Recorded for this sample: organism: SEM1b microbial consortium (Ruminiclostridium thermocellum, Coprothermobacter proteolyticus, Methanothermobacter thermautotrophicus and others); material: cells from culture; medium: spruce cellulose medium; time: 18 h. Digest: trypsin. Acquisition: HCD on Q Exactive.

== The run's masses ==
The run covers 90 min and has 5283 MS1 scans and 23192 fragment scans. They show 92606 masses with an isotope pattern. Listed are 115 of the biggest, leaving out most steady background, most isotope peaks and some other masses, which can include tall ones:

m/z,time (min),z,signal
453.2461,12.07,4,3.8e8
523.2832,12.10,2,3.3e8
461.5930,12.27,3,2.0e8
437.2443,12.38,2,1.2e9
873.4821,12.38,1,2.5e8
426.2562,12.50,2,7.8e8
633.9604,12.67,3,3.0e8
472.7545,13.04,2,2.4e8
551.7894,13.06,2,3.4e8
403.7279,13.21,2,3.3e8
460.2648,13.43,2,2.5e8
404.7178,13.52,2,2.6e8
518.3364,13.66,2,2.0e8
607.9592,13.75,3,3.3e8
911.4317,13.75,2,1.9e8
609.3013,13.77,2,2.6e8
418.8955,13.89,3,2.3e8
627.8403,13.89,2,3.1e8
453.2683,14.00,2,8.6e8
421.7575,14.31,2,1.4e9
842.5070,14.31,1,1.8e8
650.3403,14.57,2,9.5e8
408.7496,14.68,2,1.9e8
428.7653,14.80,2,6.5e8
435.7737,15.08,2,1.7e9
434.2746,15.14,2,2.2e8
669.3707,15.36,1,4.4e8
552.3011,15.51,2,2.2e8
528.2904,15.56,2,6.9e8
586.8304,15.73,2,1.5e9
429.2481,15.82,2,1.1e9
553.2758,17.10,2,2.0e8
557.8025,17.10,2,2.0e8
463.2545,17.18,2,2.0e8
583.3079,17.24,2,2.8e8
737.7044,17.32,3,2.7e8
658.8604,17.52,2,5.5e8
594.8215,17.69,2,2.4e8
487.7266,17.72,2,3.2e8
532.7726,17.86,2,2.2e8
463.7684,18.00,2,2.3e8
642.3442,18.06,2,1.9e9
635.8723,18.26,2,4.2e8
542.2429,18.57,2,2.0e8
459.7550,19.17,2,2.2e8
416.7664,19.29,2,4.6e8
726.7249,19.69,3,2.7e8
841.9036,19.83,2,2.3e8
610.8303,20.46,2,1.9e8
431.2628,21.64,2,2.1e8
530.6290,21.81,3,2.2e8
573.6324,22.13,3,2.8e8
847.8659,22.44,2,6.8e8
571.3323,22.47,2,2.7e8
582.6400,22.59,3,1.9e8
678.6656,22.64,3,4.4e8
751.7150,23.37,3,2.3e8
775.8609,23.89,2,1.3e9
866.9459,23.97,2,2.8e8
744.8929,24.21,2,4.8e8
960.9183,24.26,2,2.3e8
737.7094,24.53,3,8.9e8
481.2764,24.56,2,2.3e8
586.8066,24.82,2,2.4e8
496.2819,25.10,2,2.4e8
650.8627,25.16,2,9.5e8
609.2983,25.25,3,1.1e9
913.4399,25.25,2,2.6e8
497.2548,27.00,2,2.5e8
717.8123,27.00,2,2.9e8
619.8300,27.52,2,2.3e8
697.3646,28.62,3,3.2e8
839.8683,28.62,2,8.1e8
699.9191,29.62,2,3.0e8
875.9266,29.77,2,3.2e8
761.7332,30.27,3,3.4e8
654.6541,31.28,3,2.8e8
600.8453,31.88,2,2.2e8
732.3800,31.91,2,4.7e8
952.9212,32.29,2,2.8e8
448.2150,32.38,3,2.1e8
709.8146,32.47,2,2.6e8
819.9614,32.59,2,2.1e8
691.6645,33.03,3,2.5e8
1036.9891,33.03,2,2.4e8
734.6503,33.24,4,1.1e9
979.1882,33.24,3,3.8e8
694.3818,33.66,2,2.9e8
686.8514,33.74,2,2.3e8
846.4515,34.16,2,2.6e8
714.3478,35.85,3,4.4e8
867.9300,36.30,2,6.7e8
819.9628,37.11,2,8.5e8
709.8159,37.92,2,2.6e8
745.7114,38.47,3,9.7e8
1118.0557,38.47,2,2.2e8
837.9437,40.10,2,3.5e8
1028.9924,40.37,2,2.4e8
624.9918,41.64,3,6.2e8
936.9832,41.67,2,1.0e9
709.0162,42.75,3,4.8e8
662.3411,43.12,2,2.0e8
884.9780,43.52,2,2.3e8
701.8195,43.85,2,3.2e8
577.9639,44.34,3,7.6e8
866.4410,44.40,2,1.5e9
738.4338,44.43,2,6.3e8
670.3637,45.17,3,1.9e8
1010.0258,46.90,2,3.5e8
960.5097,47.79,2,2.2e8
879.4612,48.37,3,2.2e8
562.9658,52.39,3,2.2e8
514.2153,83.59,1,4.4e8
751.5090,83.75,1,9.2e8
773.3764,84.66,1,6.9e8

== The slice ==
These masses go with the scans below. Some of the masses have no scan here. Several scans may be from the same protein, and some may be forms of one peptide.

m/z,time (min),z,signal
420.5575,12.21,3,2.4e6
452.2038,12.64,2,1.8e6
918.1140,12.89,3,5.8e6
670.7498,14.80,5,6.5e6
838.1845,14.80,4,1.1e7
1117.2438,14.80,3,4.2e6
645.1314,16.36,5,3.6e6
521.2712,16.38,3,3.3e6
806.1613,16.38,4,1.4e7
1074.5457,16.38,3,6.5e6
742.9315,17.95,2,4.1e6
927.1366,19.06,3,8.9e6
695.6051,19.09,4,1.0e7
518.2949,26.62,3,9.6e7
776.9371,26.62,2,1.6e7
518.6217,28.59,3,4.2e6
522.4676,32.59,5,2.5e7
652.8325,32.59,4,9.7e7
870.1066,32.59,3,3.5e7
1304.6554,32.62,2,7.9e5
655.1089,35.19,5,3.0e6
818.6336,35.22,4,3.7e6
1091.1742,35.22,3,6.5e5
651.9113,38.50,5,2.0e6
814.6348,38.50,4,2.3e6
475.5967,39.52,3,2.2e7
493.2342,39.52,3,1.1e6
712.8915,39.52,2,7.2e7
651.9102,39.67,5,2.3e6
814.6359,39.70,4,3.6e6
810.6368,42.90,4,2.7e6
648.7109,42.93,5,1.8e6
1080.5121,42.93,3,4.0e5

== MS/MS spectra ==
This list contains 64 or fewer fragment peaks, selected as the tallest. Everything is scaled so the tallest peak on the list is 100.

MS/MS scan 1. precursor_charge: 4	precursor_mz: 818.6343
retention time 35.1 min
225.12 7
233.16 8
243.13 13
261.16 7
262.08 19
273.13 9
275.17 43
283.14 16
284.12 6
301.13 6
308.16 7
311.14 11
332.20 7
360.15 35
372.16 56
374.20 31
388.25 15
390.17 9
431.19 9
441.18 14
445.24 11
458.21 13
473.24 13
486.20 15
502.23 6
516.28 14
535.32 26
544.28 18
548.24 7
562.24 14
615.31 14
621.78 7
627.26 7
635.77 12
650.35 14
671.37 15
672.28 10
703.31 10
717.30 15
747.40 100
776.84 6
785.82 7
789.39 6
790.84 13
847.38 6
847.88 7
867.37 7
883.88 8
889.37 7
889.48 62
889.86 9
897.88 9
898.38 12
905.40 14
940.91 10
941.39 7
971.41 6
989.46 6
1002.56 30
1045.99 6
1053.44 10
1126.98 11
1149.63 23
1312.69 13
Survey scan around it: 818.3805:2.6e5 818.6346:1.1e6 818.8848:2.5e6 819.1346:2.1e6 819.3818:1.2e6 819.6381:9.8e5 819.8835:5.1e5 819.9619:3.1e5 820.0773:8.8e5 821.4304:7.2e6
Rank 1: EIM[Oxidation]NWGSYM[Oxidation]HSHGLHFYFLAAPDFIAGK 90%
Peaks accounted for:
m/z 747.40: y7
m/z 889.48: y9
m/z 372.16: b3-H2O
m/z 275.17: y3
m/z 360.15: int. PDF
m/z 374.20: y7++
m/z 1002.56: y10
m/z 535.32: y5
m/z 1149.63: y11
m/z 262.08: int. M[Oxidation]N
m/z 544.28: int. PDFIA
m/z 283.14: int. FY-CO
m/z 388.25: y4
m/z 486.20: b4-H2O
m/z 650.35: y6
m/z 243.13: b2
m/z 1312.69: y12
m/z 458.21: int. FYF
m/z 473.24: int. PDFI
m/z 898.38: b15-NH3++
m/z 311.14: int. FY
m/z 445.24: y9++
m/z 1126.98: b18-NH3++
m/z 1053.44: b17-NH3++
m/z 672.28: b5-H2O
m/z 390.17: b3
m/z 431.19: int. APDF
m/z 273.13: int. NW-CO
m/z 897.88: b15-H2O++
m/z 233.16: int. FL-CO
m/z 261.16: int. FL
m/z 332.20: int. FLA
m/z 225.12: b2-H2O
m/z 301.13: int. NW
m/z 971.41: b16-H2O++
m/z 284.12: int. APD

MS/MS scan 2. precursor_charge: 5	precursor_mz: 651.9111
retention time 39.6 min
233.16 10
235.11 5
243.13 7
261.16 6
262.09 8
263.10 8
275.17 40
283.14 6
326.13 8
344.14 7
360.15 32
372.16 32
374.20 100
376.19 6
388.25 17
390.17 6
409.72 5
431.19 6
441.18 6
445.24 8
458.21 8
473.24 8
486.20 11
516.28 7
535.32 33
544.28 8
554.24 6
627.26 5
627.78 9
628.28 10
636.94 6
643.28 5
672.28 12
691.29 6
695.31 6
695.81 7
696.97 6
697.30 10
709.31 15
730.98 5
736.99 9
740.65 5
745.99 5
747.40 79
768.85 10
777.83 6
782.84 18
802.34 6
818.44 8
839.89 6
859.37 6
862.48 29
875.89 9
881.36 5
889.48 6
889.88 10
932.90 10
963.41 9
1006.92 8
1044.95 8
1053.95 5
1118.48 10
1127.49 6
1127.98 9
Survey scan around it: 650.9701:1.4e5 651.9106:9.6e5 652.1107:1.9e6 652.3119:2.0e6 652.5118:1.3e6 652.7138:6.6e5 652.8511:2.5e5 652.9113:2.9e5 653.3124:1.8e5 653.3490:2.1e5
Relative to scan 1, the neutral mass is about 15.99 Da lighter. Shared peaks include scan 1's b3, y3, y4, y5, y7, y7++, y9 and y9++.
Rank 1: EIM[Oxidation]NWGSYMHSHGLHFYFLAAPDFIAGK 90%
Peaks accounted for:
m/z 374.20: y7++
m/z 747.40: y7
m/z 275.17: y3
m/z 535.32: y5
m/z 360.15: int. PDF
m/z 372.16: b3-H2O
m/z 388.25: y4
m/z 672.28: b5-H2O
m/z 486.20: b4-H2O
m/z 233.16: int. FL-CO
m/z 1118.48: b18-H2O++
m/z 889.88: b15-H2O++
m/z 963.41: b16-H2O++
m/z 1127.98: b18++ isotope
m/z 1044.95: b17-H2O++
m/z 445.24: y9++
m/z 262.09: int. M[Oxidation]N
m/z 458.21: int. FYF
m/z 473.24: int. PDFI
m/z 818.44: y8
m/z 544.28: int. PDFIA
m/z 263.10: int. DF
m/z 243.13: b2
m/z 261.16: int. FL
m/z 889.48: y9
m/z 431.19: int. APDF
m/z 376.19: int. DFI
m/z 1127.49: b18++
m/z 390.17: b3
m/z 1053.95: b17++
m/z 235.11: int. DF-CO
m/z 409.72: y8++

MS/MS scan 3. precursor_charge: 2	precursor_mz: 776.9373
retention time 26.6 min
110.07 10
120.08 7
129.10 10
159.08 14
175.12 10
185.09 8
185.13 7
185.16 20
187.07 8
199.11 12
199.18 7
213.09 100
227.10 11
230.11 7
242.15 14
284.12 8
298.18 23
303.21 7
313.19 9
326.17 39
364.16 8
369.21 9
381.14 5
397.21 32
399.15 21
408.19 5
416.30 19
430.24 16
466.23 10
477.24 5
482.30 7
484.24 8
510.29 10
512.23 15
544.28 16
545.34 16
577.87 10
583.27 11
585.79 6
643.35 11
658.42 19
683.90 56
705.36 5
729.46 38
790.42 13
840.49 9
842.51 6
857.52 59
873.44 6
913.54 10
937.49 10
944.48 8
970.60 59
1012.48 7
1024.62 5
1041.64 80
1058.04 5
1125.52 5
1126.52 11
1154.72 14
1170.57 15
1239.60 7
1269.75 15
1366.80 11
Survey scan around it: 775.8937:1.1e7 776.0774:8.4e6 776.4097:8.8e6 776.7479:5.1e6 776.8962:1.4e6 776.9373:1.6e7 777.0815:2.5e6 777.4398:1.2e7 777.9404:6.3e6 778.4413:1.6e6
Rank 1: DAPDIALQAIELRK 99%
Peaks accounted for:
m/z 213.09: int. PD
m/z 1041.64: y9
m/z 970.60: y8
m/z 857.52: y7
m/z 683.90: y12++
m/z 326.17: int. PDI
m/z 729.46: y6
m/z 397.21: int. APDI
m/z 399.15: b4
m/z 416.30: y3
m/z 658.42: y5
m/z 545.34: y4
m/z 1269.75: y11
m/z 512.23: b5
m/z 242.15: int. LQ
m/z 1154.72: y10
m/z 159.08: a2
m/z 583.27: b6
m/z 1366.80: y12
m/z 510.29: int. PDIAL
m/z 129.10: y1-H2O
m/z 577.87: y10++
m/z 313.19: int. ALQ
m/z 840.49: y7-NH3
m/z 187.07: b2
m/z 484.24: a5
m/z 284.12: b3
m/z 185.09: int. PD-CO
m/z 303.21: y2
m/z 185.13: int. IA
m/z 1024.62: y9-NH3
m/z 381.14: b4-H2O

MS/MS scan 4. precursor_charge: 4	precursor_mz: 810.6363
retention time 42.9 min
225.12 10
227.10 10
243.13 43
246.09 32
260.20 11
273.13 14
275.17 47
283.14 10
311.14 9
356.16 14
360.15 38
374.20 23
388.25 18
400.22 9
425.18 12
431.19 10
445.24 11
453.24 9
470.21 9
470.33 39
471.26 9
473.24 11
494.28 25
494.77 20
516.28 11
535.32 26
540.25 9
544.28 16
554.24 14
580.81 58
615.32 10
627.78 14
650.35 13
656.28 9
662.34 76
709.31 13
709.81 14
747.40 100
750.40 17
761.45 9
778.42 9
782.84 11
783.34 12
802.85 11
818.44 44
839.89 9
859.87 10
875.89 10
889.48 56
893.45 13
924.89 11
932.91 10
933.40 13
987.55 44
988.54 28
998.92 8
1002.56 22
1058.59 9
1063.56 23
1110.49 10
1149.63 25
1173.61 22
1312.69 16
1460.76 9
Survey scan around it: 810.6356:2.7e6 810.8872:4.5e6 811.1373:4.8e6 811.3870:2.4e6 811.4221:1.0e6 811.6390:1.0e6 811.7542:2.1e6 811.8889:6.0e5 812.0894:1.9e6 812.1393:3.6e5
Relative to scan 2, this peptide measures about 16.00 Da lighter. Recurring here: scan 2's y3, y4, y5, y7, y7++, y8, y9 and y9++.
Rank 1: EIMNWGSYMHSHGLHFYFLAAPDFIAGK 90%
Peaks accounted for:
m/z 747.40: y7
m/z 889.48: y9
m/z 275.17: y3
m/z 818.44: y8
m/z 243.13: b2
m/z 360.15: int. PDF
m/z 535.32: y5
m/z 1149.63: y11
m/z 374.20: y7++
m/z 1002.56: y10
m/z 388.25: y4
m/z 544.28: int. PDFIA
m/z 1312.69: y12
m/z 356.16: b3-H2O
m/z 650.35: y6
m/z 473.24: int. PDFI
m/z 445.24: y9++
m/z 431.19: int. APDF
m/z 225.12: b2-H2O
m/z 1110.49: b18-H2O++
m/z 656.28: b5-H2O
m/z 470.21: b4-H2O

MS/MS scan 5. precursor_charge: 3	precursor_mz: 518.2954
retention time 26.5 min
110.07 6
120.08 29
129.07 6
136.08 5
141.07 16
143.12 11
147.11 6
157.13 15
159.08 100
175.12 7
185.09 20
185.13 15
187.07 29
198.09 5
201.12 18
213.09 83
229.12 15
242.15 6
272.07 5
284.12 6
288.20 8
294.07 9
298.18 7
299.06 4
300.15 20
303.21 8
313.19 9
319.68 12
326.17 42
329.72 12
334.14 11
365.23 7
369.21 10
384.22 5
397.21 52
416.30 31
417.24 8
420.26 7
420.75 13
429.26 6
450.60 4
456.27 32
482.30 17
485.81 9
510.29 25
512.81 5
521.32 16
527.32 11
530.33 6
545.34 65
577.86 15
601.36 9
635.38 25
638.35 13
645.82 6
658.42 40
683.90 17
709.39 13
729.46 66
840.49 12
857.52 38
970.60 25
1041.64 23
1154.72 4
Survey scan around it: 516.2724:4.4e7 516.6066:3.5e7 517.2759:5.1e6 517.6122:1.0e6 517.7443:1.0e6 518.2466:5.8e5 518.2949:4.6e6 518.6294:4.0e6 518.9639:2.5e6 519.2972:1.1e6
Same neutral mass as scan 3, at another charge and at about the same time. Shared peaks include scan 3's y5, y6, y7, y8, y9, y10, y10++ and y12++.
Rank 1: DAPDIALQAIELRK 99%
Peaks accounted for:
m/z 159.08: a2
m/z 213.09: int. PD
m/z 729.46: y6
m/z 545.34: y4
m/z 397.21: int. APDI
m/z 326.17: int. PDI
m/z 658.42: y5
m/z 857.52: y7
m/z 456.27: y12+++
m/z 416.30: y3
m/z 187.07: b2
m/z 510.29: int. PDIAL
m/z 635.38: y11++
m/z 970.60: y8
m/z 1041.64: y9
m/z 300.15: int. DIA
m/z 185.09: int. PD-CO
m/z 201.12: int. DI-CO
m/z 683.90: y12++
m/z 521.32: y9++
m/z 229.12: int. DI
m/z 185.13: int. IA
m/z 577.86: y10++
m/z 157.13: int. IA-CO
m/z 420.75: y7-NH3++
m/z 638.35: int. PDIALQ
m/z 329.72: y5++
m/z 840.49: y7-NH3
m/z 485.81: y8++
m/z 313.19: int. ALQ
m/z 303.21: y2
m/z 365.23: y6++
m/z 420.26: y7-H2O++
m/z 284.12: b3
m/z 242.15: int. LQ
m/z 429.26: y7++
m/z 147.11: y1
m/z 384.22: int. ALQA
m/z 512.81: y9-NH3++
m/z 1154.72: y10

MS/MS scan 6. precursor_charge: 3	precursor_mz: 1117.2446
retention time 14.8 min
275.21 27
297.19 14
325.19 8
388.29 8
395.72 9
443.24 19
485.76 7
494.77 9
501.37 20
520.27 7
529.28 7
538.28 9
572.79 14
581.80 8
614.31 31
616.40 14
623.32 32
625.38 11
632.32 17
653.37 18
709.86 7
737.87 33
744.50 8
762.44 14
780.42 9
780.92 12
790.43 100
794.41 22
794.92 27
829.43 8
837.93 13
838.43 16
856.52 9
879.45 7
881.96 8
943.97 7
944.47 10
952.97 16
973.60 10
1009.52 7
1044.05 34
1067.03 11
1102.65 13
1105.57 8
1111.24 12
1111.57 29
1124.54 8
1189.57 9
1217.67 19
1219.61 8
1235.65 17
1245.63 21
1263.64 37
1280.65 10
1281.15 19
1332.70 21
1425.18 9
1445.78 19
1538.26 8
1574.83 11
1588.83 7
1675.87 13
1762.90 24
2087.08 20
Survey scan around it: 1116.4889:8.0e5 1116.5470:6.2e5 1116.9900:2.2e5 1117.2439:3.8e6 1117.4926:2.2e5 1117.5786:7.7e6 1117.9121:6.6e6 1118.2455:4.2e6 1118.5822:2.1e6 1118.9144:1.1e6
Rank 1: ATGGRPIHPTSSTPGGISTELDDETQKDLLKK 99%
Peaks accounted for:
m/z 790.43: b8
m/z 1263.64: b13
m/z 1044.05: y19++
m/z 737.87: b16++
m/z 623.32: b13-H2O++
m/z 1111.57: p-NH3+++
m/z 794.92: b17++ isotope
m/z 275.21: y2
m/z 1762.90: y15
m/z 794.41: b17++
m/z 1332.70: y11
m/z 1245.63: b13-H2O
m/z 501.37: y4
m/z 2087.08: y19
m/z 443.24: b5
m/z 1217.67: y10
m/z 1281.15: y24++ isotope
m/z 1445.78: y12
m/z 653.37: b7
m/z 632.32: b13++
m/z 1235.65: a13
m/z 952.97: b20++
m/z 838.43: y14++
m/z 616.40: y5
m/z 762.44: a8
m/z 572.79: b12-H2O++
m/z 1102.65: y9
m/z 1675.87: y14
m/z 837.93: b18++
m/z 1111.24: p-H2O+++
m/z 1067.03: b22++
m/z 1574.83: y13
m/z 625.38: a7
m/z 944.47: b20-NH3++
m/z 973.60: y8
m/z 1280.65: y24++
m/z 395.72: b8++
m/z 538.28: b11++
m/z 1425.18: b28++
m/z 494.77: b10++
m/z 388.29: y3
m/z 881.96: y15++
m/z 1538.26: b30++
m/z 325.19: int. PGGI
m/z 1124.54: b23++
m/z 581.80: b12++
m/z 744.50: y6
m/z 529.28: b11-H2O++
m/z 879.45: b19-H2O++
m/z 943.97: b20-H2O++
m/z 1009.52: b21++
m/z 485.76: b10-H2O++

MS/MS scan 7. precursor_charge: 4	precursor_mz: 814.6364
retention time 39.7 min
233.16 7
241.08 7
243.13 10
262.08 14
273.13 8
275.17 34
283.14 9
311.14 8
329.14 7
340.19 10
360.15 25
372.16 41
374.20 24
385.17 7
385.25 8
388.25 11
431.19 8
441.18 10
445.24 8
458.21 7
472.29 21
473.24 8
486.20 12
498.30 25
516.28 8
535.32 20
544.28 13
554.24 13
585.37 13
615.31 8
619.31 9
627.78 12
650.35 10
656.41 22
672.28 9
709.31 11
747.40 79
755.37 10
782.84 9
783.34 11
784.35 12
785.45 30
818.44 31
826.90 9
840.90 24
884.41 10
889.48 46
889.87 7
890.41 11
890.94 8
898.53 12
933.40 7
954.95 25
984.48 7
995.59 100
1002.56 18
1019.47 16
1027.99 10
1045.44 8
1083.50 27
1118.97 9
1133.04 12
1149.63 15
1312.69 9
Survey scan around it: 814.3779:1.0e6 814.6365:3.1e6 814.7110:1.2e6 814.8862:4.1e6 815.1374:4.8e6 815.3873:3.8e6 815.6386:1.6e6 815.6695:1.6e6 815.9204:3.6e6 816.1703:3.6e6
Same neutral mass as scan 2, in a different charge state and at about the same time. Recurring here: scan 2's y3, y4, y5, y7, y7++, y8, y9 and y9++.
Rank 1: EIM[Oxidation]NWGSYMHSHGLHFYFLAAPDFIAGK 90%
Peaks accounted for:
m/z 747.40: y7
m/z 889.48: y9
m/z 372.16: b3-H2O
m/z 275.17: y3
m/z 818.44: y8
m/z 360.15: int. PDF
m/z 374.20: y7++
m/z 535.32: y5
m/z 1002.56: y10
m/z 1149.63: y11
m/z 544.28: int. PDFIA
m/z 486.20: b4-H2O
m/z 388.25: y4
m/z 243.13: b2
m/z 650.35: y6
m/z 1118.97: b18-NH3++
m/z 672.28: b5-H2O
m/z 1312.69: y12
m/z 473.24: int. PDFI
m/z 1045.44: b17-NH3++
m/z 431.19: int. APDF
m/z 445.24: y9++
m/z 458.21: int. FYF
m/z 889.87: b15-H2O++

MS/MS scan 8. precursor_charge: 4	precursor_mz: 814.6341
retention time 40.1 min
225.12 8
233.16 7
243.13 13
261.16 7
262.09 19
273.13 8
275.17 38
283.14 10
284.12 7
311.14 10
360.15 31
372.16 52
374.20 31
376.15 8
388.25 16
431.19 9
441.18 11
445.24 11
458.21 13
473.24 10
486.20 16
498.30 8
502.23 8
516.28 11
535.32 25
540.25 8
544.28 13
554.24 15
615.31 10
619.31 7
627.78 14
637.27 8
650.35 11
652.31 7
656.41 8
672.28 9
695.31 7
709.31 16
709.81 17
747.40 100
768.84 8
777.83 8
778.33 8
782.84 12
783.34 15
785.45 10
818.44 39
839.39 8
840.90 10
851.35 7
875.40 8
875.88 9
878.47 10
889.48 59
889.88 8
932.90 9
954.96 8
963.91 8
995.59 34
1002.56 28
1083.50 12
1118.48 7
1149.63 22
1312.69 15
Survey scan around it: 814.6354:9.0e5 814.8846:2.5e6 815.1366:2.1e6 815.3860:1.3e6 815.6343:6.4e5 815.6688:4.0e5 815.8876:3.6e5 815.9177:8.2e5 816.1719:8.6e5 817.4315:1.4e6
Same precursor as scan 7 and at about the same time. Shared peaks include that scan's y7, y7++, y8, y9, y9++, y10, y11 and y12.
Rank 1: EIM[Oxidation]NWGSYMHSHGLHFYFLAAPDFIAGK 90%
Peaks accounted for:
m/z 747.40: y7
m/z 889.48: y9
m/z 372.16: b3-H2O
m/z 818.44: y8
m/z 275.17: y3
m/z 374.20: y7++
m/z 360.15: int. PDF
m/z 1002.56: y10
m/z 535.32: y5
m/z 1149.63: y11
m/z 262.09: int. M[Oxidation]N
m/z 486.20: b4-H2O
m/z 388.25: y4
m/z 1312.69: y12
m/z 458.21: int. FYF
m/z 544.28: int. PDFIA
m/z 243.13: b2
m/z 650.35: y6
m/z 445.24: y9++
m/z 283.14: int. FY-CO
m/z 473.24: int. PDFI
m/z 311.14: int. FY
m/z 672.28: b5-H2O
m/z 431.19: int. APDF
m/z 225.12: b2-H2O
m/z 889.88: b15-H2O++
m/z 963.91: b16-NH3++
m/z 233.16: int. FL-CO
m/z 261.16: int. FL
m/z 1118.48: b18-H2O++
m/z 284.12: int. APD

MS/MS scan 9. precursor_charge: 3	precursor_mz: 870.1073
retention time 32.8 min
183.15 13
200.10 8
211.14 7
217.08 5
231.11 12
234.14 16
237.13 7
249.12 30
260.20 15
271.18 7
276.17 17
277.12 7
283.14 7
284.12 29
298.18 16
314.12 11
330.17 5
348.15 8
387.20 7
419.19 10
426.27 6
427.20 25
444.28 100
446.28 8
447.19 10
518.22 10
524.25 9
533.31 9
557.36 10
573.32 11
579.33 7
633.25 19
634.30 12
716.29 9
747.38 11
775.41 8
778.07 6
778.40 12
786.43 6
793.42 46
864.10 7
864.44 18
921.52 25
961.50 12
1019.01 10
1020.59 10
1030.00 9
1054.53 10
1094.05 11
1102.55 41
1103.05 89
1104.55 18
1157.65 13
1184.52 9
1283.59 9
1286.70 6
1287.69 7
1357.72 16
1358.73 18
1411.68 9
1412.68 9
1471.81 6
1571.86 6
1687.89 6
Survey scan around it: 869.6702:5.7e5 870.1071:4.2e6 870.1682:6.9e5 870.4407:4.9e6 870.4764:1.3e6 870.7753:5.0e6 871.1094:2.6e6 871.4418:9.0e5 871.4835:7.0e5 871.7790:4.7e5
Rank 1: EFKPADYADTIAEHVKPYSWLK 99%
Peaks accounted for:
m/z 1103.05: y19++ isotope
m/z 793.42: y6
m/z 1102.55: y19++
m/z 249.12: a2
m/z 284.12: int. PAD
m/z 921.52: y7
m/z 633.25: int. PADYAD
m/z 1358.73: y11 isotope
m/z 864.44: p-NH3+++
m/z 1357.72: y11
m/z 260.20: y2
m/z 1157.65: y9
m/z 778.40: y20+++ isotope
m/z 1094.05: y19-NH3++
m/z 447.19: int. PADY
m/z 518.22: int. PADYA
m/z 1020.59: y8
m/z 533.31: y4
m/z 775.41: y6-H2O
m/z 446.28: y3
m/z 348.15: int. PYS
m/z 277.12: b2
m/z 864.10: p-H2O+++
m/z 387.20: b3-H2O
m/z 579.33: y9++
m/z 786.43: y13++
m/z 778.07: y20+++
m/z 1571.86: y13
m/z 330.17: int. DTI

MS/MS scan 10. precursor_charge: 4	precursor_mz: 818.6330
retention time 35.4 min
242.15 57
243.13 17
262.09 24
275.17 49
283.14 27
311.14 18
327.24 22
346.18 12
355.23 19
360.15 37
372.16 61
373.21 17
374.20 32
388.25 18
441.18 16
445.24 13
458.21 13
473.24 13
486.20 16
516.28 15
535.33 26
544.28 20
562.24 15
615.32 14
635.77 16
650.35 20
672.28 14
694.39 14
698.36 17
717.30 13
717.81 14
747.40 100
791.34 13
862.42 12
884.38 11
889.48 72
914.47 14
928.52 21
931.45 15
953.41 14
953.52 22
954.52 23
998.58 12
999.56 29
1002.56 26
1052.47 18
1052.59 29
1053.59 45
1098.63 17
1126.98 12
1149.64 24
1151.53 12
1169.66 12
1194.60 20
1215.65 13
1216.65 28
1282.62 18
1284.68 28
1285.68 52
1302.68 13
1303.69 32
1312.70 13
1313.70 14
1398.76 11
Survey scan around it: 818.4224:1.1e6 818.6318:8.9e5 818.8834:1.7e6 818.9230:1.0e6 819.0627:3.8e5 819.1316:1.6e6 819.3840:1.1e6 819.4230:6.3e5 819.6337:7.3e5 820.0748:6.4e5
The same precursor as scan 1 and at about the same time. Shared peaks include that scan's y6, y7, y7++, y9, y9++, y10, y11 and y12.
Rank 1: EIM[Oxidation]NWGSYM[Oxidation]HSHGLHFYFLAAPDFIAGK 90%
Peaks accounted for:
m/z 747.40: y7
m/z 889.48: y9
m/z 372.16: b3-H2O
m/z 242.15: int. IAG
m/z 275.17: y3
m/z 360.15: int. PDF
m/z 374.20: y7++
m/z 535.33: y5
m/z 1002.56: y10
m/z 1149.64: y11
m/z 650.35: y6
m/z 544.28: int. PDFIA
m/z 388.25: y4
m/z 1282.62: y23-H2O++
m/z 243.13: b2
m/z 486.20: b4-H2O
m/z 672.28: b5-H2O
m/z 1313.70: y12 isotope
m/z 473.24: int. PDFI
m/z 1312.70: y12
m/z 458.21: int. FYF
m/z 445.24: y9++
m/z 1126.98: b18-NH3++

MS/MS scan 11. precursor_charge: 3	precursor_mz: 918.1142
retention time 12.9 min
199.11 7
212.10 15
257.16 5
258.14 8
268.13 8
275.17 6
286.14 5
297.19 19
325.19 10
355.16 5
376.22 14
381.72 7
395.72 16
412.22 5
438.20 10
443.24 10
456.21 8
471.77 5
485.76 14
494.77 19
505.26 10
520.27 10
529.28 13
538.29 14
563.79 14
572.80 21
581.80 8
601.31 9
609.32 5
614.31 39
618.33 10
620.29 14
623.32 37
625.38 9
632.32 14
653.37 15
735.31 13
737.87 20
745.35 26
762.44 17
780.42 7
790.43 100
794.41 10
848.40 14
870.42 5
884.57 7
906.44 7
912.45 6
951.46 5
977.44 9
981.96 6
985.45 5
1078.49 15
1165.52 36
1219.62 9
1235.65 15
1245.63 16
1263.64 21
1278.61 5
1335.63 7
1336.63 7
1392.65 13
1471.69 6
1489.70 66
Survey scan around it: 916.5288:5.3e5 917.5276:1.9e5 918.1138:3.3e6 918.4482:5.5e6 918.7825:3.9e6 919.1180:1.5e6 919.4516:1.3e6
Compared with scan 6, this peptide measures about 597.39 Da lighter. Shared peaks include that scan's b8++, b10++, b11++, b12++, b13, b13++, b16++ and b17++. Moved by the same mass: that scan's y8 to 376.22 (y3 here), y9 to 505.26 (y4 here), y10 to 620.29 (y5 here), y11 to 735.31 (y6 here), y12 to 848.40 (y7 here).
Rank 1: ATGGRPIHPTSSTPGGISTELDDETQK 99%
Peaks accounted for:
m/z 790.43: b8
m/z 1489.70: y14
m/z 623.32: b13-H2O++
m/z 1165.52: y10
m/z 745.35: y14++
m/z 572.80: b12-H2O++
m/z 1263.64: b13
m/z 737.87: b16++
m/z 494.77: b10++
m/z 762.44: a8
m/z 1245.63: b13-H2O
m/z 395.72: b8++
m/z 653.37: b7
m/z 1078.49: y9
m/z 1235.65: a13
m/z 212.10: b3-H2O
m/z 848.40: y7
m/z 485.76: b10-H2O++
m/z 620.29: y5
m/z 538.29: b11++
m/z 376.22: y3
m/z 632.32: b13++
m/z 529.28: b11-H2O++
m/z 735.31: y6
m/z 1392.65: y13
m/z 794.41: b17++
m/z 505.26: y4
m/z 443.24: b5
m/z 325.19: int. PGGI
m/z 977.44: y8
m/z 625.38: a7
m/z 268.13: int. PTS-H2O
m/z 581.80: b12++
m/z 258.14: y2-NH3
m/z 1336.63: y12 isotope
m/z 1335.63: y12
m/z 199.11: int. PT
m/z 1471.69: y14-H2O
m/z 981.96: y19++
m/z 275.17: y2
m/z 912.45: p-NH3+++
m/z 412.22: int. PGGIS
m/z 286.14: int. PTS
m/z 257.16: y2-H2O
m/z 1278.61: y11

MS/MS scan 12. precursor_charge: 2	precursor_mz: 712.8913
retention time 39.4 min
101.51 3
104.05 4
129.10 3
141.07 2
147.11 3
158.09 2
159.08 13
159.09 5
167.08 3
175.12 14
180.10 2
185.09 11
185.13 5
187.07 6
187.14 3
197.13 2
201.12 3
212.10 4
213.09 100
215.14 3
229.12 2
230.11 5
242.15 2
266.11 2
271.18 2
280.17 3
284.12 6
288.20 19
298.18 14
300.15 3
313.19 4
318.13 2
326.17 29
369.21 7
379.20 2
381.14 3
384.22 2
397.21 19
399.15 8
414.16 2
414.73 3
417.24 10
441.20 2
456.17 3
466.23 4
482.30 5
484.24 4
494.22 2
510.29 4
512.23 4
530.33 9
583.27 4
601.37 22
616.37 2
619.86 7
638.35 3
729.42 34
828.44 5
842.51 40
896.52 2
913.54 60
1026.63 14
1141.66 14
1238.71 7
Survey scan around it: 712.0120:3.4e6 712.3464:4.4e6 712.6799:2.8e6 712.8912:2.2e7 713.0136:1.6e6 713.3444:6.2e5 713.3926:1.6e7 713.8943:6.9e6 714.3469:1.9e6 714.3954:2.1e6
Relative to scan 3, this peptide measures about 128.09 Da lighter. Shared peaks include that scan's b2, b3, b4, b5 and b6. Moved by the same mass: that scan's y2 to 175.12 (y1 here), y3 to 288.20 (y2 here), y4 to 417.24 (y3 here), y5 to 530.33 (y4 here), y6 to 601.37 (y5 here).
Rank 1: DAPDIALQAIELR 99%
Peaks accounted for:
m/z 213.09: int. PD
m/z 913.54: y8
m/z 842.51: y7
m/z 729.42: y6
m/z 326.17: int. PDI
m/z 601.37: y5
m/z 288.20: y2
m/z 397.21: int. APDI
m/z 1026.63: y9
m/z 1141.66: y10
m/z 175.12: y1
m/z 159.08: a2
m/z 185.09: int. PD-CO
m/z 417.24: y3
m/z 530.33: y4
m/z 399.15: b4
m/z 619.86: y11++
m/z 1238.71: y11
m/z 187.07: b2
m/z 284.12: b3
m/z 185.13: int. IA
m/z 512.23: b5
m/z 510.29: int. PDIAL
m/z 313.19: int. ALQ
m/z 583.27: b6
m/z 484.24: a5
m/z 300.15: int. DIA
m/z 381.14: b4-H2O
m/z 201.12: int. DI-CO
m/z 638.35: int. PDIALQ
m/z 494.22: b5-H2O
m/z 271.18: y2-NH3
m/z 229.12: int. DI
m/z 384.22: int. ALQA
m/z 158.09: y1-NH3
m/z 242.15: int. LQ
m/z 266.11: b3-H2O
m/z 896.52: y8-NH3

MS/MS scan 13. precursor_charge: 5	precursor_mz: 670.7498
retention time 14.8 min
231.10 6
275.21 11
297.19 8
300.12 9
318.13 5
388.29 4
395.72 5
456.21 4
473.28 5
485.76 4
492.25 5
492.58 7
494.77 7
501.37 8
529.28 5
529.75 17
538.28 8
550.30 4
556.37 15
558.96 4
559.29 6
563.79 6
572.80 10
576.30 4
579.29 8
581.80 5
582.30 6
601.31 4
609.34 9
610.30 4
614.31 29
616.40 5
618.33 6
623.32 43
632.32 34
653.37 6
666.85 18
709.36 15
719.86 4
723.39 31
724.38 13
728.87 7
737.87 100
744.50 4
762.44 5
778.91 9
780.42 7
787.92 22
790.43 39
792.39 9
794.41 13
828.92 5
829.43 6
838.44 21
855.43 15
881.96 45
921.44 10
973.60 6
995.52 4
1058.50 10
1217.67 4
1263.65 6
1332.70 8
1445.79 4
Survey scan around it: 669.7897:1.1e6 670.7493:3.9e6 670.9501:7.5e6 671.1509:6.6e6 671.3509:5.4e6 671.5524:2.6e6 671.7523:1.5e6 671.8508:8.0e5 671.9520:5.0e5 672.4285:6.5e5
The same neutral mass as scan 6, in a different charge state and at about the same time. The peaks in common include scan 6's y5, y6, y8, y10, y11, y12, y14++ and y15++.
Rank 1: ATGGRPIHPTSSTPGGISTELDDETQKDLLKK 99%
Peaks accounted for:
m/z 737.87: b16++
m/z 881.96: y15++
m/z 623.32: b13-H2O++
m/z 790.43: b8
m/z 632.32: b13++
m/z 723.39: y12++
m/z 787.92: y13++
m/z 838.44: y14++
m/z 666.85: y11++
m/z 709.36: b15++
m/z 794.41: b17++
m/z 275.21: y2
m/z 572.80: b12-H2O++
m/z 609.34: y10++
m/z 778.91: y13-H2O++
m/z 300.12: int. STE-H2O
m/z 538.28: b11++
m/z 1332.70: y11
m/z 501.37: y4
m/z 492.58: b16+++ isotope
m/z 728.87: b16-H2O++
m/z 494.77: b10++
m/z 559.29: y14+++
m/z 973.60: y8
m/z 829.43: b18-H2O++ isotope
m/z 582.30: b12++ isotope
m/z 1263.65: b13
m/z 231.10: int. TE
m/z 653.37: b7
m/z 616.40: y5
m/z 762.44: a8
m/z 581.80: b12++
m/z 529.28: b11-H2O++
m/z 492.25: b16+++
m/z 318.13: int. STE
m/z 395.72: b8++
m/z 828.92: b18-H2O++
m/z 995.52: y18++
m/z 744.50: y6
m/z 558.96: b18+++
m/z 388.29: y3
m/z 1217.67: y10
m/z 485.76: b10-H2O++
m/z 1445.79: y12

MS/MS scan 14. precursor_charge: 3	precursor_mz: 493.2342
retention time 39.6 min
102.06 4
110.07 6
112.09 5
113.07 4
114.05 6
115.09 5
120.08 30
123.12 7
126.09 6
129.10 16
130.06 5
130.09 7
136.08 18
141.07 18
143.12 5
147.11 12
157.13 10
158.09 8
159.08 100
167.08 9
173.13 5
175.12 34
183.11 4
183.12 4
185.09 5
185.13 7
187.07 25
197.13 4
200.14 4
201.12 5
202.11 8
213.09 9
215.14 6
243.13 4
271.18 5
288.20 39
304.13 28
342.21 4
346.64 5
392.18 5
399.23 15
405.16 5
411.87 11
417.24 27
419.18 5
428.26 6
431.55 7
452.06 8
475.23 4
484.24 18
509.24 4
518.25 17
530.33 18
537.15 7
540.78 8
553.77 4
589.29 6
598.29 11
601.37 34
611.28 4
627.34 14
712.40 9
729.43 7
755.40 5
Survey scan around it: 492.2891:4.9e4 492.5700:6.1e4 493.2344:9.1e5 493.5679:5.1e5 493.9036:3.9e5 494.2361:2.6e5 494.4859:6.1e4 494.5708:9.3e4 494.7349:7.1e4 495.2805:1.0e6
Relative to scan 12, the neutral mass is about 52.91 Da heavier. The peaks in common include that scan's b2, y1, y2, y3, y4, y5 and y6. Shifted by that mass: that scan's b4 to 452.06.
Rank 1: DAPDIALQAIELR with an iron(III) ion in place of three protons (+52.911 Da) (unlocalised) 90%
Peaks accounted for:
m/z 159.08: a2
m/z 288.20: y2
m/z 175.12: y1
m/z 601.37: y5
m/z 417.24: y3
m/z 187.07: b2
m/z 530.33: y4
m/z 399.23: y3-H2O
m/z 157.13: int. IA-CO
m/z 712.40: y6-NH3
m/z 158.09: y1-NH3
m/z 452.06: b4
m/z 185.13: int. IA
m/z 729.43: y6
m/z 215.14: int. IE-CO
m/z 112.09: immonium R-NH3
m/z 271.18: y2-NH3
m/z 243.13: int. IE
m/z 102.06: immonium E

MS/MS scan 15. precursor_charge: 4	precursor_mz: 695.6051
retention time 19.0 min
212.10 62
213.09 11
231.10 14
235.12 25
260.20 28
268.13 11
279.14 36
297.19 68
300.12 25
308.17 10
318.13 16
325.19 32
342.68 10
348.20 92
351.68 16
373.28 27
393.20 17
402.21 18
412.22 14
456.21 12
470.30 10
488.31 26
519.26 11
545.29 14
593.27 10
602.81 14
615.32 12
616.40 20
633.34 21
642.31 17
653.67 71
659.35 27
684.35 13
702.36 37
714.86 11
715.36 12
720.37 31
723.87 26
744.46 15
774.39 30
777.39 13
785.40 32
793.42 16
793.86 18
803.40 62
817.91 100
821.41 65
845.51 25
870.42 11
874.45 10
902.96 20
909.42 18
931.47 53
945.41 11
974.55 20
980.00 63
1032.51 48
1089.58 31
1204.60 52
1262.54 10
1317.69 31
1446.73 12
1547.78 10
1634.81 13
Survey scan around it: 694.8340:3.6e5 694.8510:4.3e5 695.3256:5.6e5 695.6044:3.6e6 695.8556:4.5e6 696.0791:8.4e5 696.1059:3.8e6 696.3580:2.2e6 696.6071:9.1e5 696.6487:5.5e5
Rank 1: PIHPTSSTPGGISTELDDETQKDLLK 99%
Peaks accounted for:
m/z 817.91: y14++
m/z 348.20: b3
m/z 653.67: y18+++
m/z 821.41: b8
m/z 980.00: y18++
m/z 212.10: int. PGG
m/z 803.40: b8-H2O
m/z 931.47: y17++
m/z 1204.60: y10
m/z 1032.51: b11
m/z 702.36: b7-H2O
m/z 325.19: int. PGGI
m/z 1317.69: y11
m/z 720.37: b7
m/z 1089.58: y9
m/z 774.39: y13++
m/z 260.20: y2
m/z 373.28: y3
m/z 659.35: y11++
m/z 488.31: y4
m/z 723.87: y12++
m/z 845.51: y7
m/z 235.12: int. HP
m/z 300.12: int. STE-H2O
m/z 633.34: b6
m/z 616.40: y5
m/z 974.55: y8
m/z 902.96: y16++
m/z 402.21: y10+++
m/z 793.42: a8
m/z 351.68: b7-H2O++
m/z 318.13: int. STE
m/z 744.46: y6
m/z 231.10: int. TE
m/z 602.81: y10++
m/z 412.22: int. PGGIS
m/z 545.29: y9++
m/z 1634.81: y14
m/z 715.36: y12-H2O++ isotope
m/z 1446.73: y12
m/z 615.32: b6-H2O
m/z 213.09: int. TE-H2O
m/z 714.86: y12-H2O++
m/z 874.45: y15++
m/z 308.17: b6-H2O++
m/z 470.30: y4-H2O
m/z 1547.78: y13

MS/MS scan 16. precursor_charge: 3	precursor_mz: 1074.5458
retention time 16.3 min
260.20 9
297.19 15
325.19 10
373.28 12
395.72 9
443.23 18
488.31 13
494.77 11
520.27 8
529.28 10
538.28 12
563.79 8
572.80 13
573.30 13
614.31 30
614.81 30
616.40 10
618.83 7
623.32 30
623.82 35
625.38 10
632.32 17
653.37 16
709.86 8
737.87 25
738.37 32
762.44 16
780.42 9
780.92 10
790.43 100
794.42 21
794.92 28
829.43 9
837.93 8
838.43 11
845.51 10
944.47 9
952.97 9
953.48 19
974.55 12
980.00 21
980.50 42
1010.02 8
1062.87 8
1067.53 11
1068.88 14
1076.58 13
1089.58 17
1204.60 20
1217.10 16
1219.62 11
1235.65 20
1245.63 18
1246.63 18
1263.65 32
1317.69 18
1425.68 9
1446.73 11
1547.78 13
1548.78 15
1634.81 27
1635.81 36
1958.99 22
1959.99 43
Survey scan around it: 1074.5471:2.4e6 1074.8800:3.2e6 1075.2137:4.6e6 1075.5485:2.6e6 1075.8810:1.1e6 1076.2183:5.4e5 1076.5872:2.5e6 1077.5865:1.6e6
Against scan 6, this peptide measures about 128.10 Da lighter. Shared peaks include scan 6's b10++, b11++, b13, b13++, b16++, b17++, b18++ and b20++. Shifted by that mass: scan 6's y3 to 260.20 (y2 here), y4 to 373.28 (y3 here), y5 to 488.31 (y4 here), y6 to 616.40 (y5 here), y8 to 845.51 (y7 here).
Rank 1: ATGGRPIHPTSSTPGGISTELDDETQKDLLK 99%
Peaks accounted for:
m/z 790.43: b8
m/z 1959.99: y18 isotope
m/z 980.50: y18++ isotope
m/z 1635.81: y14 isotope
m/z 623.82: b13-H2O++ isotope
m/z 738.37: b16++ isotope
m/z 1263.65: b13
m/z 623.32: b13-H2O++
m/z 794.92: b17++ isotope
m/z 1634.81: y14
m/z 737.87: b16++
m/z 1958.99: y18
m/z 980.00: y18++
m/z 794.42: b17++
m/z 1204.60: y10
m/z 1235.65: a13
m/z 953.48: b20++ isotope
m/z 1246.63: b13-H2O isotope
m/z 1317.69: y11
m/z 443.23: b5
m/z 1245.63: b13-H2O
m/z 1089.58: y9
m/z 632.32: b13++
m/z 653.37: b7
m/z 762.44: a8
m/z 1548.78: y13 isotope
m/z 1068.88: p-NH3+++
m/z 573.30: b12-H2O++ isotope
m/z 572.80: b12-H2O++
m/z 488.31: y4
m/z 1547.78: y13
m/z 373.28: y3
m/z 974.55: y8
m/z 538.28: b11++
m/z 1446.73: y12
m/z 494.77: b10++
m/z 838.43: b18++ isotope
m/z 325.19: int. PGGI
m/z 845.51: y7
m/z 616.40: y5
m/z 529.28: b11-H2O++
m/z 625.38: a7
m/z 260.20: y2
m/z 395.72: b8++
m/z 952.97: b20++
m/z 837.93: b18++

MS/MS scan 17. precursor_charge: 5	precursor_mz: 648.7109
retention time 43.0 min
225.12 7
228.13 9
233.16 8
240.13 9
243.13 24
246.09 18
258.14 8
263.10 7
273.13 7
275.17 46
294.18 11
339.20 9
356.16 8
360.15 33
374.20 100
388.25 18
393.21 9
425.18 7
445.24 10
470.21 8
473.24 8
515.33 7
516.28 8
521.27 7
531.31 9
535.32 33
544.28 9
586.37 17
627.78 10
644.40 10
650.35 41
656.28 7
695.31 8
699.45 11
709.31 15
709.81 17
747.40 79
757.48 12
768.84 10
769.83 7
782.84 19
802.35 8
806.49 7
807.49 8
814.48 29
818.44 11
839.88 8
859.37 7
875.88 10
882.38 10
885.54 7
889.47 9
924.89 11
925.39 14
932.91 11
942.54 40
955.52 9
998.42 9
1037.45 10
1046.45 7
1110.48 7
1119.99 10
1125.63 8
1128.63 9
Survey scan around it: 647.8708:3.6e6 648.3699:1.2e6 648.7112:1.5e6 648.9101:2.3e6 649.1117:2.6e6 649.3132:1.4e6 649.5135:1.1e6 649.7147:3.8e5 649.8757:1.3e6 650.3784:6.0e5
The same neutral mass as scan 4, at another charge and at about the same time. The peaks in common include that scan's y4, y5, y6, y7, y7++, y8, y9 and y9++.
Rank 1: EIMNWGSYMHSHGLHFYFLAAPDFIAGK 90%
Peaks accounted for:
m/z 374.20: y7++
m/z 747.40: y7
m/z 275.17: y3
m/z 650.35: y6
m/z 360.15: int. PDF
m/z 535.32: y5
m/z 243.13: b2
m/z 246.09: int. MN
m/z 388.25: y4
m/z 818.44: y8
m/z 1037.45: b17-NH3++
m/z 882.38: b15-NH3++
m/z 445.24: y9++
m/z 544.28: int. PDFIA
m/z 889.47: y9
m/z 240.13: int. AAP
m/z 470.21: b4-H2O
m/z 356.16: b3-H2O
m/z 258.14: y3-NH3
m/z 473.24: int. PDFI
m/z 1110.48: b18-H2O++
m/z 656.28: b5-H2O
m/z 263.10: int. DF
m/z 225.12: b2-H2O

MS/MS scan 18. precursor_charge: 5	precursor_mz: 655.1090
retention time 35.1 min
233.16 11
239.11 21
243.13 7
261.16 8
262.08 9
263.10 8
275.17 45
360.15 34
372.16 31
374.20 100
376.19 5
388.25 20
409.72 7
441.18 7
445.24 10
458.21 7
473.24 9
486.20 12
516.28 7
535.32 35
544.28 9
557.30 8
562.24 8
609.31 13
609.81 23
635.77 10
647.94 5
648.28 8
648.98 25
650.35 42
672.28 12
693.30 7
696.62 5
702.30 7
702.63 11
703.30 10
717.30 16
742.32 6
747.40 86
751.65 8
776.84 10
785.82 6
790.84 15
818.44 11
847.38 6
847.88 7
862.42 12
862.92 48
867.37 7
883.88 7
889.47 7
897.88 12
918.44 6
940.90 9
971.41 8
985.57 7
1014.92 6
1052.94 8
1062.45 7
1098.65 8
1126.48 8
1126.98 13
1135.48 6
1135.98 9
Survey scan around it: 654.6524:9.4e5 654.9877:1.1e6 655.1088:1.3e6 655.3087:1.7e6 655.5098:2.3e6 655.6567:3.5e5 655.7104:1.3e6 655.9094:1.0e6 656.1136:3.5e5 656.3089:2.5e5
The same neutral mass as scan 1, at another charge and at about the same time. Recurring here: that scan's y3, y4, y5, y6, y7, y7++, y9 and y9++.
Rank 1: EIM[Oxidation]NWGSYM[Oxidation]HSHGLHFYFLAAPDFIAGK 90%
Peaks accounted for:
m/z 374.20: y7++
m/z 747.40: y7
m/z 275.17: y3
m/z 650.35: y6
m/z 535.32: y5
m/z 360.15: int. PDF
m/z 372.16: b3-H2O
m/z 388.25: y4
m/z 1126.98: b18-NH3++
m/z 486.20: b4-H2O
m/z 897.88: b15-H2O++
m/z 672.28: b5-H2O
m/z 233.16: int. FL-CO
m/z 818.44: y8
m/z 445.24: y9++
m/z 262.08: int. M[Oxidation]N
m/z 544.28: int. PDFIA
m/z 1135.98: b18++ isotope
m/z 473.24: int. PDFI
m/z 971.41: b16-H2O++
m/z 1052.94: b17-H2O++
m/z 261.16: int. FL
m/z 1126.48: b18-H2O++
m/z 263.10: int. DF
m/z 458.21: int. FYF
m/z 409.72: y8++
m/z 889.47: y9
m/z 243.13: b2
m/z 1135.48: b18++
m/z 376.19: int. DFI

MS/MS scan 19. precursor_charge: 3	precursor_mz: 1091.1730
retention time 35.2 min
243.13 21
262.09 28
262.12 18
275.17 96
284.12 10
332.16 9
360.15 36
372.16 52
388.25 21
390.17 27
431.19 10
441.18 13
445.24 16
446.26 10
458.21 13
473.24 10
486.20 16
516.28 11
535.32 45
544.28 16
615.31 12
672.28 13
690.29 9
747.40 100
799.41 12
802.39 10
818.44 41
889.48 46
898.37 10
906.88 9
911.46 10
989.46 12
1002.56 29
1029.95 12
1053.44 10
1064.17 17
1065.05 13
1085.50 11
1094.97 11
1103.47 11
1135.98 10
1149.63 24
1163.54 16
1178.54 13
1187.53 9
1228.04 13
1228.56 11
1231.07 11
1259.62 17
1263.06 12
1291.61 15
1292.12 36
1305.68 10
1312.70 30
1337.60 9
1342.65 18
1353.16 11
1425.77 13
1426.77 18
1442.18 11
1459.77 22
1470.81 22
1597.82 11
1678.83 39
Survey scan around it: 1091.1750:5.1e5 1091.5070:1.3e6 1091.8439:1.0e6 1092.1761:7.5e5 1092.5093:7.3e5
The same neutral mass as scan 10, in a different charge state and at about the same time. Recurring here: that scan's y4, y5, y7, y9, y9++, y10, y11 and y12.
Rank 1: EIM[Oxidation]NWGSYM[Oxidation]HSHGLHFYFLAAPDFIAGK 90%
Peaks accounted for:
m/z 747.40: y7
m/z 275.17: y3
m/z 372.16: b3-H2O
m/z 889.48: y9
m/z 535.32: y5
m/z 818.44: y8
m/z 360.15: int. PDF
m/z 1292.12: y23++ isotope
m/z 1312.70: y12
m/z 1002.56: y10
m/z 262.09: int. M[Oxidation]N
m/z 390.17: b3
m/z 1149.63: y11
m/z 1459.77: y13
m/z 388.25: y4
m/z 243.13: b2
m/z 1259.62: y23-CH4SO++
m/z 445.24: y9++
m/z 544.28: int. PDFIA
m/z 486.20: b4-H2O
m/z 1291.61: y23++
m/z 672.28: b5-H2O
m/z 458.21: int. FYF
m/z 1263.06: b21++
m/z 1085.50: p-NH3+++
m/z 284.12: int. APD
m/z 431.19: int. APDF
m/z 1053.44: b17-NH3++
m/z 898.37: b15-NH3++
m/z 473.24: int. PDFI
m/z 906.88: b15++
m/z 690.29: b5

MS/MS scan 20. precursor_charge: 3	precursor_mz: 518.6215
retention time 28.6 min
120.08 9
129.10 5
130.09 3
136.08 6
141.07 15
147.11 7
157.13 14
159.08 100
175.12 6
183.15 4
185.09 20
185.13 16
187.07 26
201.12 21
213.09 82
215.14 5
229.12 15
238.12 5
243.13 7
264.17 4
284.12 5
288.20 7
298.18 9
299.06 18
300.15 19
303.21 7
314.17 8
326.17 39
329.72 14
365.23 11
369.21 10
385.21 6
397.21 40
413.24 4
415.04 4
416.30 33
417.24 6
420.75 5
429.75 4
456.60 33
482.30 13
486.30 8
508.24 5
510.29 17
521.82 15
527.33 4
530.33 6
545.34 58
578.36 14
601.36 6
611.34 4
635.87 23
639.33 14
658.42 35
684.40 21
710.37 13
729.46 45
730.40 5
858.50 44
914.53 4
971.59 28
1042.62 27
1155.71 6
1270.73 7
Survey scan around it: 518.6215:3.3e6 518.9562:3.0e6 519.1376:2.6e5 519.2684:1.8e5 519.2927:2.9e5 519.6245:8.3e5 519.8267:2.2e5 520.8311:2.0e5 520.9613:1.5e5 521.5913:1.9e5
Against scan 5, this peptide measures about 0.98 Da heavier. Recurring here: scan 5's y1, y2, y3, y4, y5, y5++, y6 and y6++. Shifted by that mass, divided by the ion's charge: that scan's y7 to 858.50, y7++ to 429.75, y8 to 971.59, y8++ to 486.30, y9 to 1042.62.
Rank 1: DAPDIALQ[Deamidated]AIELRK 99%
Peaks accounted for:
m/z 159.08: a2
m/z 213.09: int. PD
m/z 545.34: y4
m/z 729.46: y6
m/z 858.50: y7
m/z 397.21: int. APDI
m/z 326.17: int. PDI
m/z 658.42: y5
m/z 416.30: y3
m/z 456.60: y12+++
m/z 971.59: y8
m/z 1042.62: y9
m/z 187.07: b2
m/z 635.87: y11++
m/z 201.12: int. DI-CO
m/z 684.40: y12++
m/z 185.09: int. PD-CO
m/z 300.15: int. DIA
m/z 510.29: int. PDIAL
m/z 185.13: int. IA
m/z 521.82: y9++
m/z 229.12: int. DI
m/z 329.72: y5++
m/z 157.13: int. IA-CO
m/z 578.36: y10++
m/z 639.33: int. PDIALQ[Deamidated]
m/z 365.23: y6++
m/z 314.17: int. ALQ[Deamidated]
m/z 486.30: y8++
m/z 1270.73: y11
m/z 147.11: y1
m/z 243.13: int. LQ[Deamidated]
m/z 303.21: y2
m/z 1155.71: y10
m/z 385.21: int. ALQ[Deamidated]A
m/z 129.10: y1-H2O
m/z 215.14: int. LQ[Deamidated]-CO
m/z 420.75: y7-H2O++
m/z 284.12: b3
m/z 264.17: y4-H2O++
m/z 527.33: y4-H2O
m/z 413.24: int. DIAL
m/z 429.75: y7++
m/z 130.09: y1-NH3

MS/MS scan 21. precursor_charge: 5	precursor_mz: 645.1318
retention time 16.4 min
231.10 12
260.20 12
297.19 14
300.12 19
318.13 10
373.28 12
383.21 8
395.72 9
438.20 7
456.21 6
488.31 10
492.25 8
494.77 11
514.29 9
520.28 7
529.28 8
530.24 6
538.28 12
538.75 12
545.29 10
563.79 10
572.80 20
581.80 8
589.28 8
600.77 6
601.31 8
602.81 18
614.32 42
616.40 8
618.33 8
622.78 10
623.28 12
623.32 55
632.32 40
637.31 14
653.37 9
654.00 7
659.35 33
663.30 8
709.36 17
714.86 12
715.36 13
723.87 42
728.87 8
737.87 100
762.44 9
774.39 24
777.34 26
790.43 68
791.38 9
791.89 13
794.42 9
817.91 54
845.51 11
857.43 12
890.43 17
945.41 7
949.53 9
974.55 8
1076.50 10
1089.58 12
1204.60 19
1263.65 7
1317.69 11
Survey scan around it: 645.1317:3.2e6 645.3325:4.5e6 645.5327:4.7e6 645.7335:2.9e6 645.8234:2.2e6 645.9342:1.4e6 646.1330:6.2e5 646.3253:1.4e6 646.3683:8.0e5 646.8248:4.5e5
The same neutral mass as scan 16, at another charge and at about the same time. Shared peaks include scan 16's y3, y4, y5, y7, y8, y9, y10 and y11.
Rank 1: ATGGRPIHPTSSTPGGISTELDDETQKDLLK 99%
Peaks accounted for:
m/z 737.87: b16++
m/z 790.43: b8
m/z 623.32: b13-H2O++
m/z 817.91: y14++
m/z 723.87: y12++
m/z 632.32: b13++
m/z 659.35: y11++
m/z 774.39: y13++
m/z 572.80: b12-H2O++
m/z 1204.60: y10
m/z 300.12: int. STE-H2O
m/z 602.81: y10++
m/z 709.36: b15++
m/z 715.36: y12-H2O++ isotope
m/z 231.10: int. TE
m/z 260.20: y2
m/z 538.28: b11++
m/z 373.28: y3
m/z 1089.58: y9
m/z 714.86: y12-H2O++
m/z 845.51: y7
m/z 1317.69: y11
m/z 494.77: b10++
m/z 545.29: y9++
m/z 488.31: y4
m/z 318.13: int. STE
m/z 762.44: a8
m/z 794.42: b17++
m/z 395.72: b8++
m/z 653.37: b7
m/z 529.28: b11-H2O++
m/z 616.40: y5
m/z 974.55: y8
m/z 492.25: b16+++
m/z 581.80: b12++
m/z 728.87: b16-H2O++
m/z 1263.65: b13

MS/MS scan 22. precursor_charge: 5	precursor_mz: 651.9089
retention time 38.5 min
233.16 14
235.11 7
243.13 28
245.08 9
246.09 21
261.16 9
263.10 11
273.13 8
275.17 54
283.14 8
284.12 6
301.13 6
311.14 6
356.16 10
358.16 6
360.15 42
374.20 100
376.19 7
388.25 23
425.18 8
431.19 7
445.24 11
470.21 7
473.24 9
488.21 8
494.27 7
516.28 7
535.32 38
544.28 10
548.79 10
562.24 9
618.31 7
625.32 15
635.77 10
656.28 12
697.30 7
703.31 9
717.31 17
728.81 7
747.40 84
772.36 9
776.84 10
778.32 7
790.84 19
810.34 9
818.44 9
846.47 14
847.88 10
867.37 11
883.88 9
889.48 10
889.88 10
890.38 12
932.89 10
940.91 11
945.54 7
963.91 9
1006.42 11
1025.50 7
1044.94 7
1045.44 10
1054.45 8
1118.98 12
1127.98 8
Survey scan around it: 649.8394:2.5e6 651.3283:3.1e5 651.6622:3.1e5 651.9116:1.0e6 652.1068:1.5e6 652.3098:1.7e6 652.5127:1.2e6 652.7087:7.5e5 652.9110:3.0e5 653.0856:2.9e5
Same neutral mass as scan 8, in a different charge state, but 2 min earlier. A modification may sit on another residue here, which would move the fragments between the two sites. Shared peaks include scan 8's y3, y4, y5, y7, y7++, y8, y9 and y9++.
Rank 1: EIMNWGSYM[Oxidation]HSHGLHFYFLAAPDFIAGK 90%
Peaks accounted for:
m/z 374.20: y7++
m/z 747.40: y7
m/z 275.17: y3
m/z 360.15: int. PDF
m/z 535.32: y5
m/z 243.13: b2
m/z 388.25: y4
m/z 246.09: int. MN
m/z 233.16: int. FL-CO
m/z 890.38: b15-NH3++
m/z 656.28: b5-H2O
m/z 445.24: y9++
m/z 263.10: int. DF
m/z 356.16: b3-H2O
m/z 1045.44: b17-NH3++
m/z 544.28: int. PDFIA
m/z 889.48: y9
m/z 889.88: b15-H2O++
m/z 818.44: y8
m/z 473.24: int. PDFI
m/z 261.16: int. FL
m/z 273.13: int. NW-CO
m/z 283.14: int. FY-CO
m/z 488.21: b4
m/z 470.21: b4-H2O
m/z 1044.94: b17-H2O++
m/z 431.19: int. APDF
m/z 376.19: int. DFI
m/z 235.11: int. DF-CO
m/z 311.14: int. FY
m/z 284.12: int. APD
m/z 301.13: int. NW

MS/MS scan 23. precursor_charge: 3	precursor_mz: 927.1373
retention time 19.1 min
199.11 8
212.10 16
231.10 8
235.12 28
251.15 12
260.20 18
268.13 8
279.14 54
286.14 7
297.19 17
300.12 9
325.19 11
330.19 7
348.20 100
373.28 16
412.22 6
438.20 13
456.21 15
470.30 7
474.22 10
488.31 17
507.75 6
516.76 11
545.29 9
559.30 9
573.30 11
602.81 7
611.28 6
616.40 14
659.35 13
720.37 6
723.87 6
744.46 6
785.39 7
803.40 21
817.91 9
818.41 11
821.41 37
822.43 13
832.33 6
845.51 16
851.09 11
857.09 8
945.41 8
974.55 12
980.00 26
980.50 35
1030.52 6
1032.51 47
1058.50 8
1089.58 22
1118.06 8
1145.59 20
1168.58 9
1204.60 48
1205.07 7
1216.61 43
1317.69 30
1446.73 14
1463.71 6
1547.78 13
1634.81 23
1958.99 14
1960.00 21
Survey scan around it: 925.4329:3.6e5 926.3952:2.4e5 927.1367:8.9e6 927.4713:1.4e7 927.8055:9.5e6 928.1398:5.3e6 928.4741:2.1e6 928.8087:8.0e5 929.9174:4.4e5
The same neutral mass as scan 15, at another charge and at about the same time. The peaks in common include that scan's y11, y11++, y12, y12++, y13, y14, y14++ and y18++.
Rank 1: PIHPTSSTPGGISTELDDETQKDLLK 99%
Peaks accounted for:
m/z 348.20: b3
m/z 1204.60: y10
m/z 1032.51: b11
m/z 1216.61: y23++
m/z 821.41: b8
m/z 980.50: y18++ isotope
m/z 1317.69: y11
m/z 235.12: int. HP
m/z 980.00: y18++
m/z 1634.81: y14
m/z 1089.58: y9
m/z 803.40: b8-H2O
m/z 1960.00: y18 isotope
m/z 1145.59: b12
m/z 260.20: y2
m/z 488.31: y4
m/z 373.28: y3
m/z 212.10: int. PGG
m/z 845.51: y7
m/z 1958.99: y18
m/z 616.40: y5
m/z 1446.73: y12
m/z 1547.78: y13
m/z 659.35: y11++
m/z 974.55: y8
m/z 251.15: int. IH
m/z 325.19: int. PGGI
m/z 516.76: b11++
m/z 818.41: y14++ isotope
m/z 573.30: b12++
m/z 474.22: int. PTSST
m/z 817.91: y14++
m/z 545.29: y9++
m/z 231.10: int. TE
m/z 268.13: int. PTS-H2O
m/z 857.09: y24+++
m/z 199.11: int. PT
m/z 330.19: b3-H2O
m/z 286.14: int. PTS
m/z 470.30: y4-H2O
m/z 602.81: y10++
m/z 744.46: y6
m/z 412.22: int. PGGIS
m/z 723.87: y12++
m/z 1030.52: y19++
m/z 507.75: b11-H2O++
m/z 720.37: b7

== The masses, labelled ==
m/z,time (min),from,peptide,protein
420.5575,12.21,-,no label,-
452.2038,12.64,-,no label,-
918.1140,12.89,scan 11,ATGGRPIHPTSSTPGGISTELDDETQK,mvhA
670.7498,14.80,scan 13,ATGGRPIHPTSSTPGGISTELDDETQKDLLKK,mvhA
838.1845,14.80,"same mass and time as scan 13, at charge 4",ATGGRPIHPTSSTPGGISTELDDETQKDLLKK,mvhA
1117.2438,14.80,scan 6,ATGGRPIHPTSSTPGGISTELDDETQKDLLKK,mvhA
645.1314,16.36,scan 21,ATGGRPIHPTSSTPGGISTELDDETQKDLLK,mvhA
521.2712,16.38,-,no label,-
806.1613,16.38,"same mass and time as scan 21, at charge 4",ATGGRPIHPTSSTPGGISTELDDETQKDLLK,mvhA
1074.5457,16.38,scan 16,ATGGRPIHPTSSTPGGISTELDDETQKDLLK,mvhA
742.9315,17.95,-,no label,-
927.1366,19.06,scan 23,PIHPTSSTPGGISTELDDETQKDLLK,mvhA
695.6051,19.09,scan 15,PIHPTSSTPGGISTELDDETQKDLLK,mvhA
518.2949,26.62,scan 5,DAPDIALQAIELRK,mvhA
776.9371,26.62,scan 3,DAPDIALQAIELRK,mvhA
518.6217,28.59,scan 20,DAPDIALQ[Deamidated]AIELRK,mvhA
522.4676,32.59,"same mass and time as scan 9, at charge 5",EFKPADYADTIAEHVKPYSWLK,mvhA
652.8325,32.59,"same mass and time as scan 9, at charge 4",EFKPADYADTIAEHVKPYSWLK,mvhA
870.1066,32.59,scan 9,EFKPADYADTIAEHVKPYSWLK,mvhA
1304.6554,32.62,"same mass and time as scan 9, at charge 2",EFKPADYADTIAEHVKPYSWLK,mvhA
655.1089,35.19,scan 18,EIM[Oxidation]NWGSYM[Oxidation]HSHGLHFYFLAAPDFIAGK,mvhA
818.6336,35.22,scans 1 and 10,EIM[Oxidation]NWGSYM[Oxidation]HSHGLHFYFLAAPDFIAGK,mvhA
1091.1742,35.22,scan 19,EIM[Oxidation]NWGSYM[Oxidation]HSHGLHFYFLAAPDFIAGK,mvhA
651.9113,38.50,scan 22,EIMNWGSYM[Oxidation]HSHGLHFYFLAAPDFIAGK,mvhA
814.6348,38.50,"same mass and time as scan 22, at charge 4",EIMNWGSYM[Oxidation]HSHGLHFYFLAAPDFIAGK,mvhA
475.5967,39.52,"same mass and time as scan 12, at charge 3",DAPDIALQAIELR,mvhA
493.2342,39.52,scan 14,DAPDIALQAIELR + an iron(III) ion in place of three protons (+52.911 Da) (site open),mvhA
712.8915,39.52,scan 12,DAPDIALQAIELR,mvhA
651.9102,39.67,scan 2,EIM[Oxidation]NWGSYMHSHGLHFYFLAAPDFIAGK,mvhA
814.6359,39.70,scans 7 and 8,EIM[Oxidation]NWGSYMHSHGLHFYFLAAPDFIAGK,mvhA
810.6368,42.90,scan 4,EIMNWGSYMHSHGLHFYFLAAPDFIAGK,mvhA
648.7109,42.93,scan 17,EIMNWGSYMHSHGLHFYFLAAPDFIAGK,mvhA
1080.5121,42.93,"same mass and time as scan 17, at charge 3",EIMNWGSYMHSHGLHFYFLAAPDFIAGK,mvhA

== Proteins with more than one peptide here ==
- Scans 1, 2, 3, 4, 5, 6, 7, 8, 9, 10, 11, 12, 13, 14, 15, 16, 17, 18, 19, 20, 21, 22 and 23: 8 peptides of F420-non-reducing hydrogenase subunit A (mvhA, Q50783, Methanothermobacter thermautotrophicus). These scans cover residues 96-123, 136-149, 157-188 and 252-273 of its 472 residues.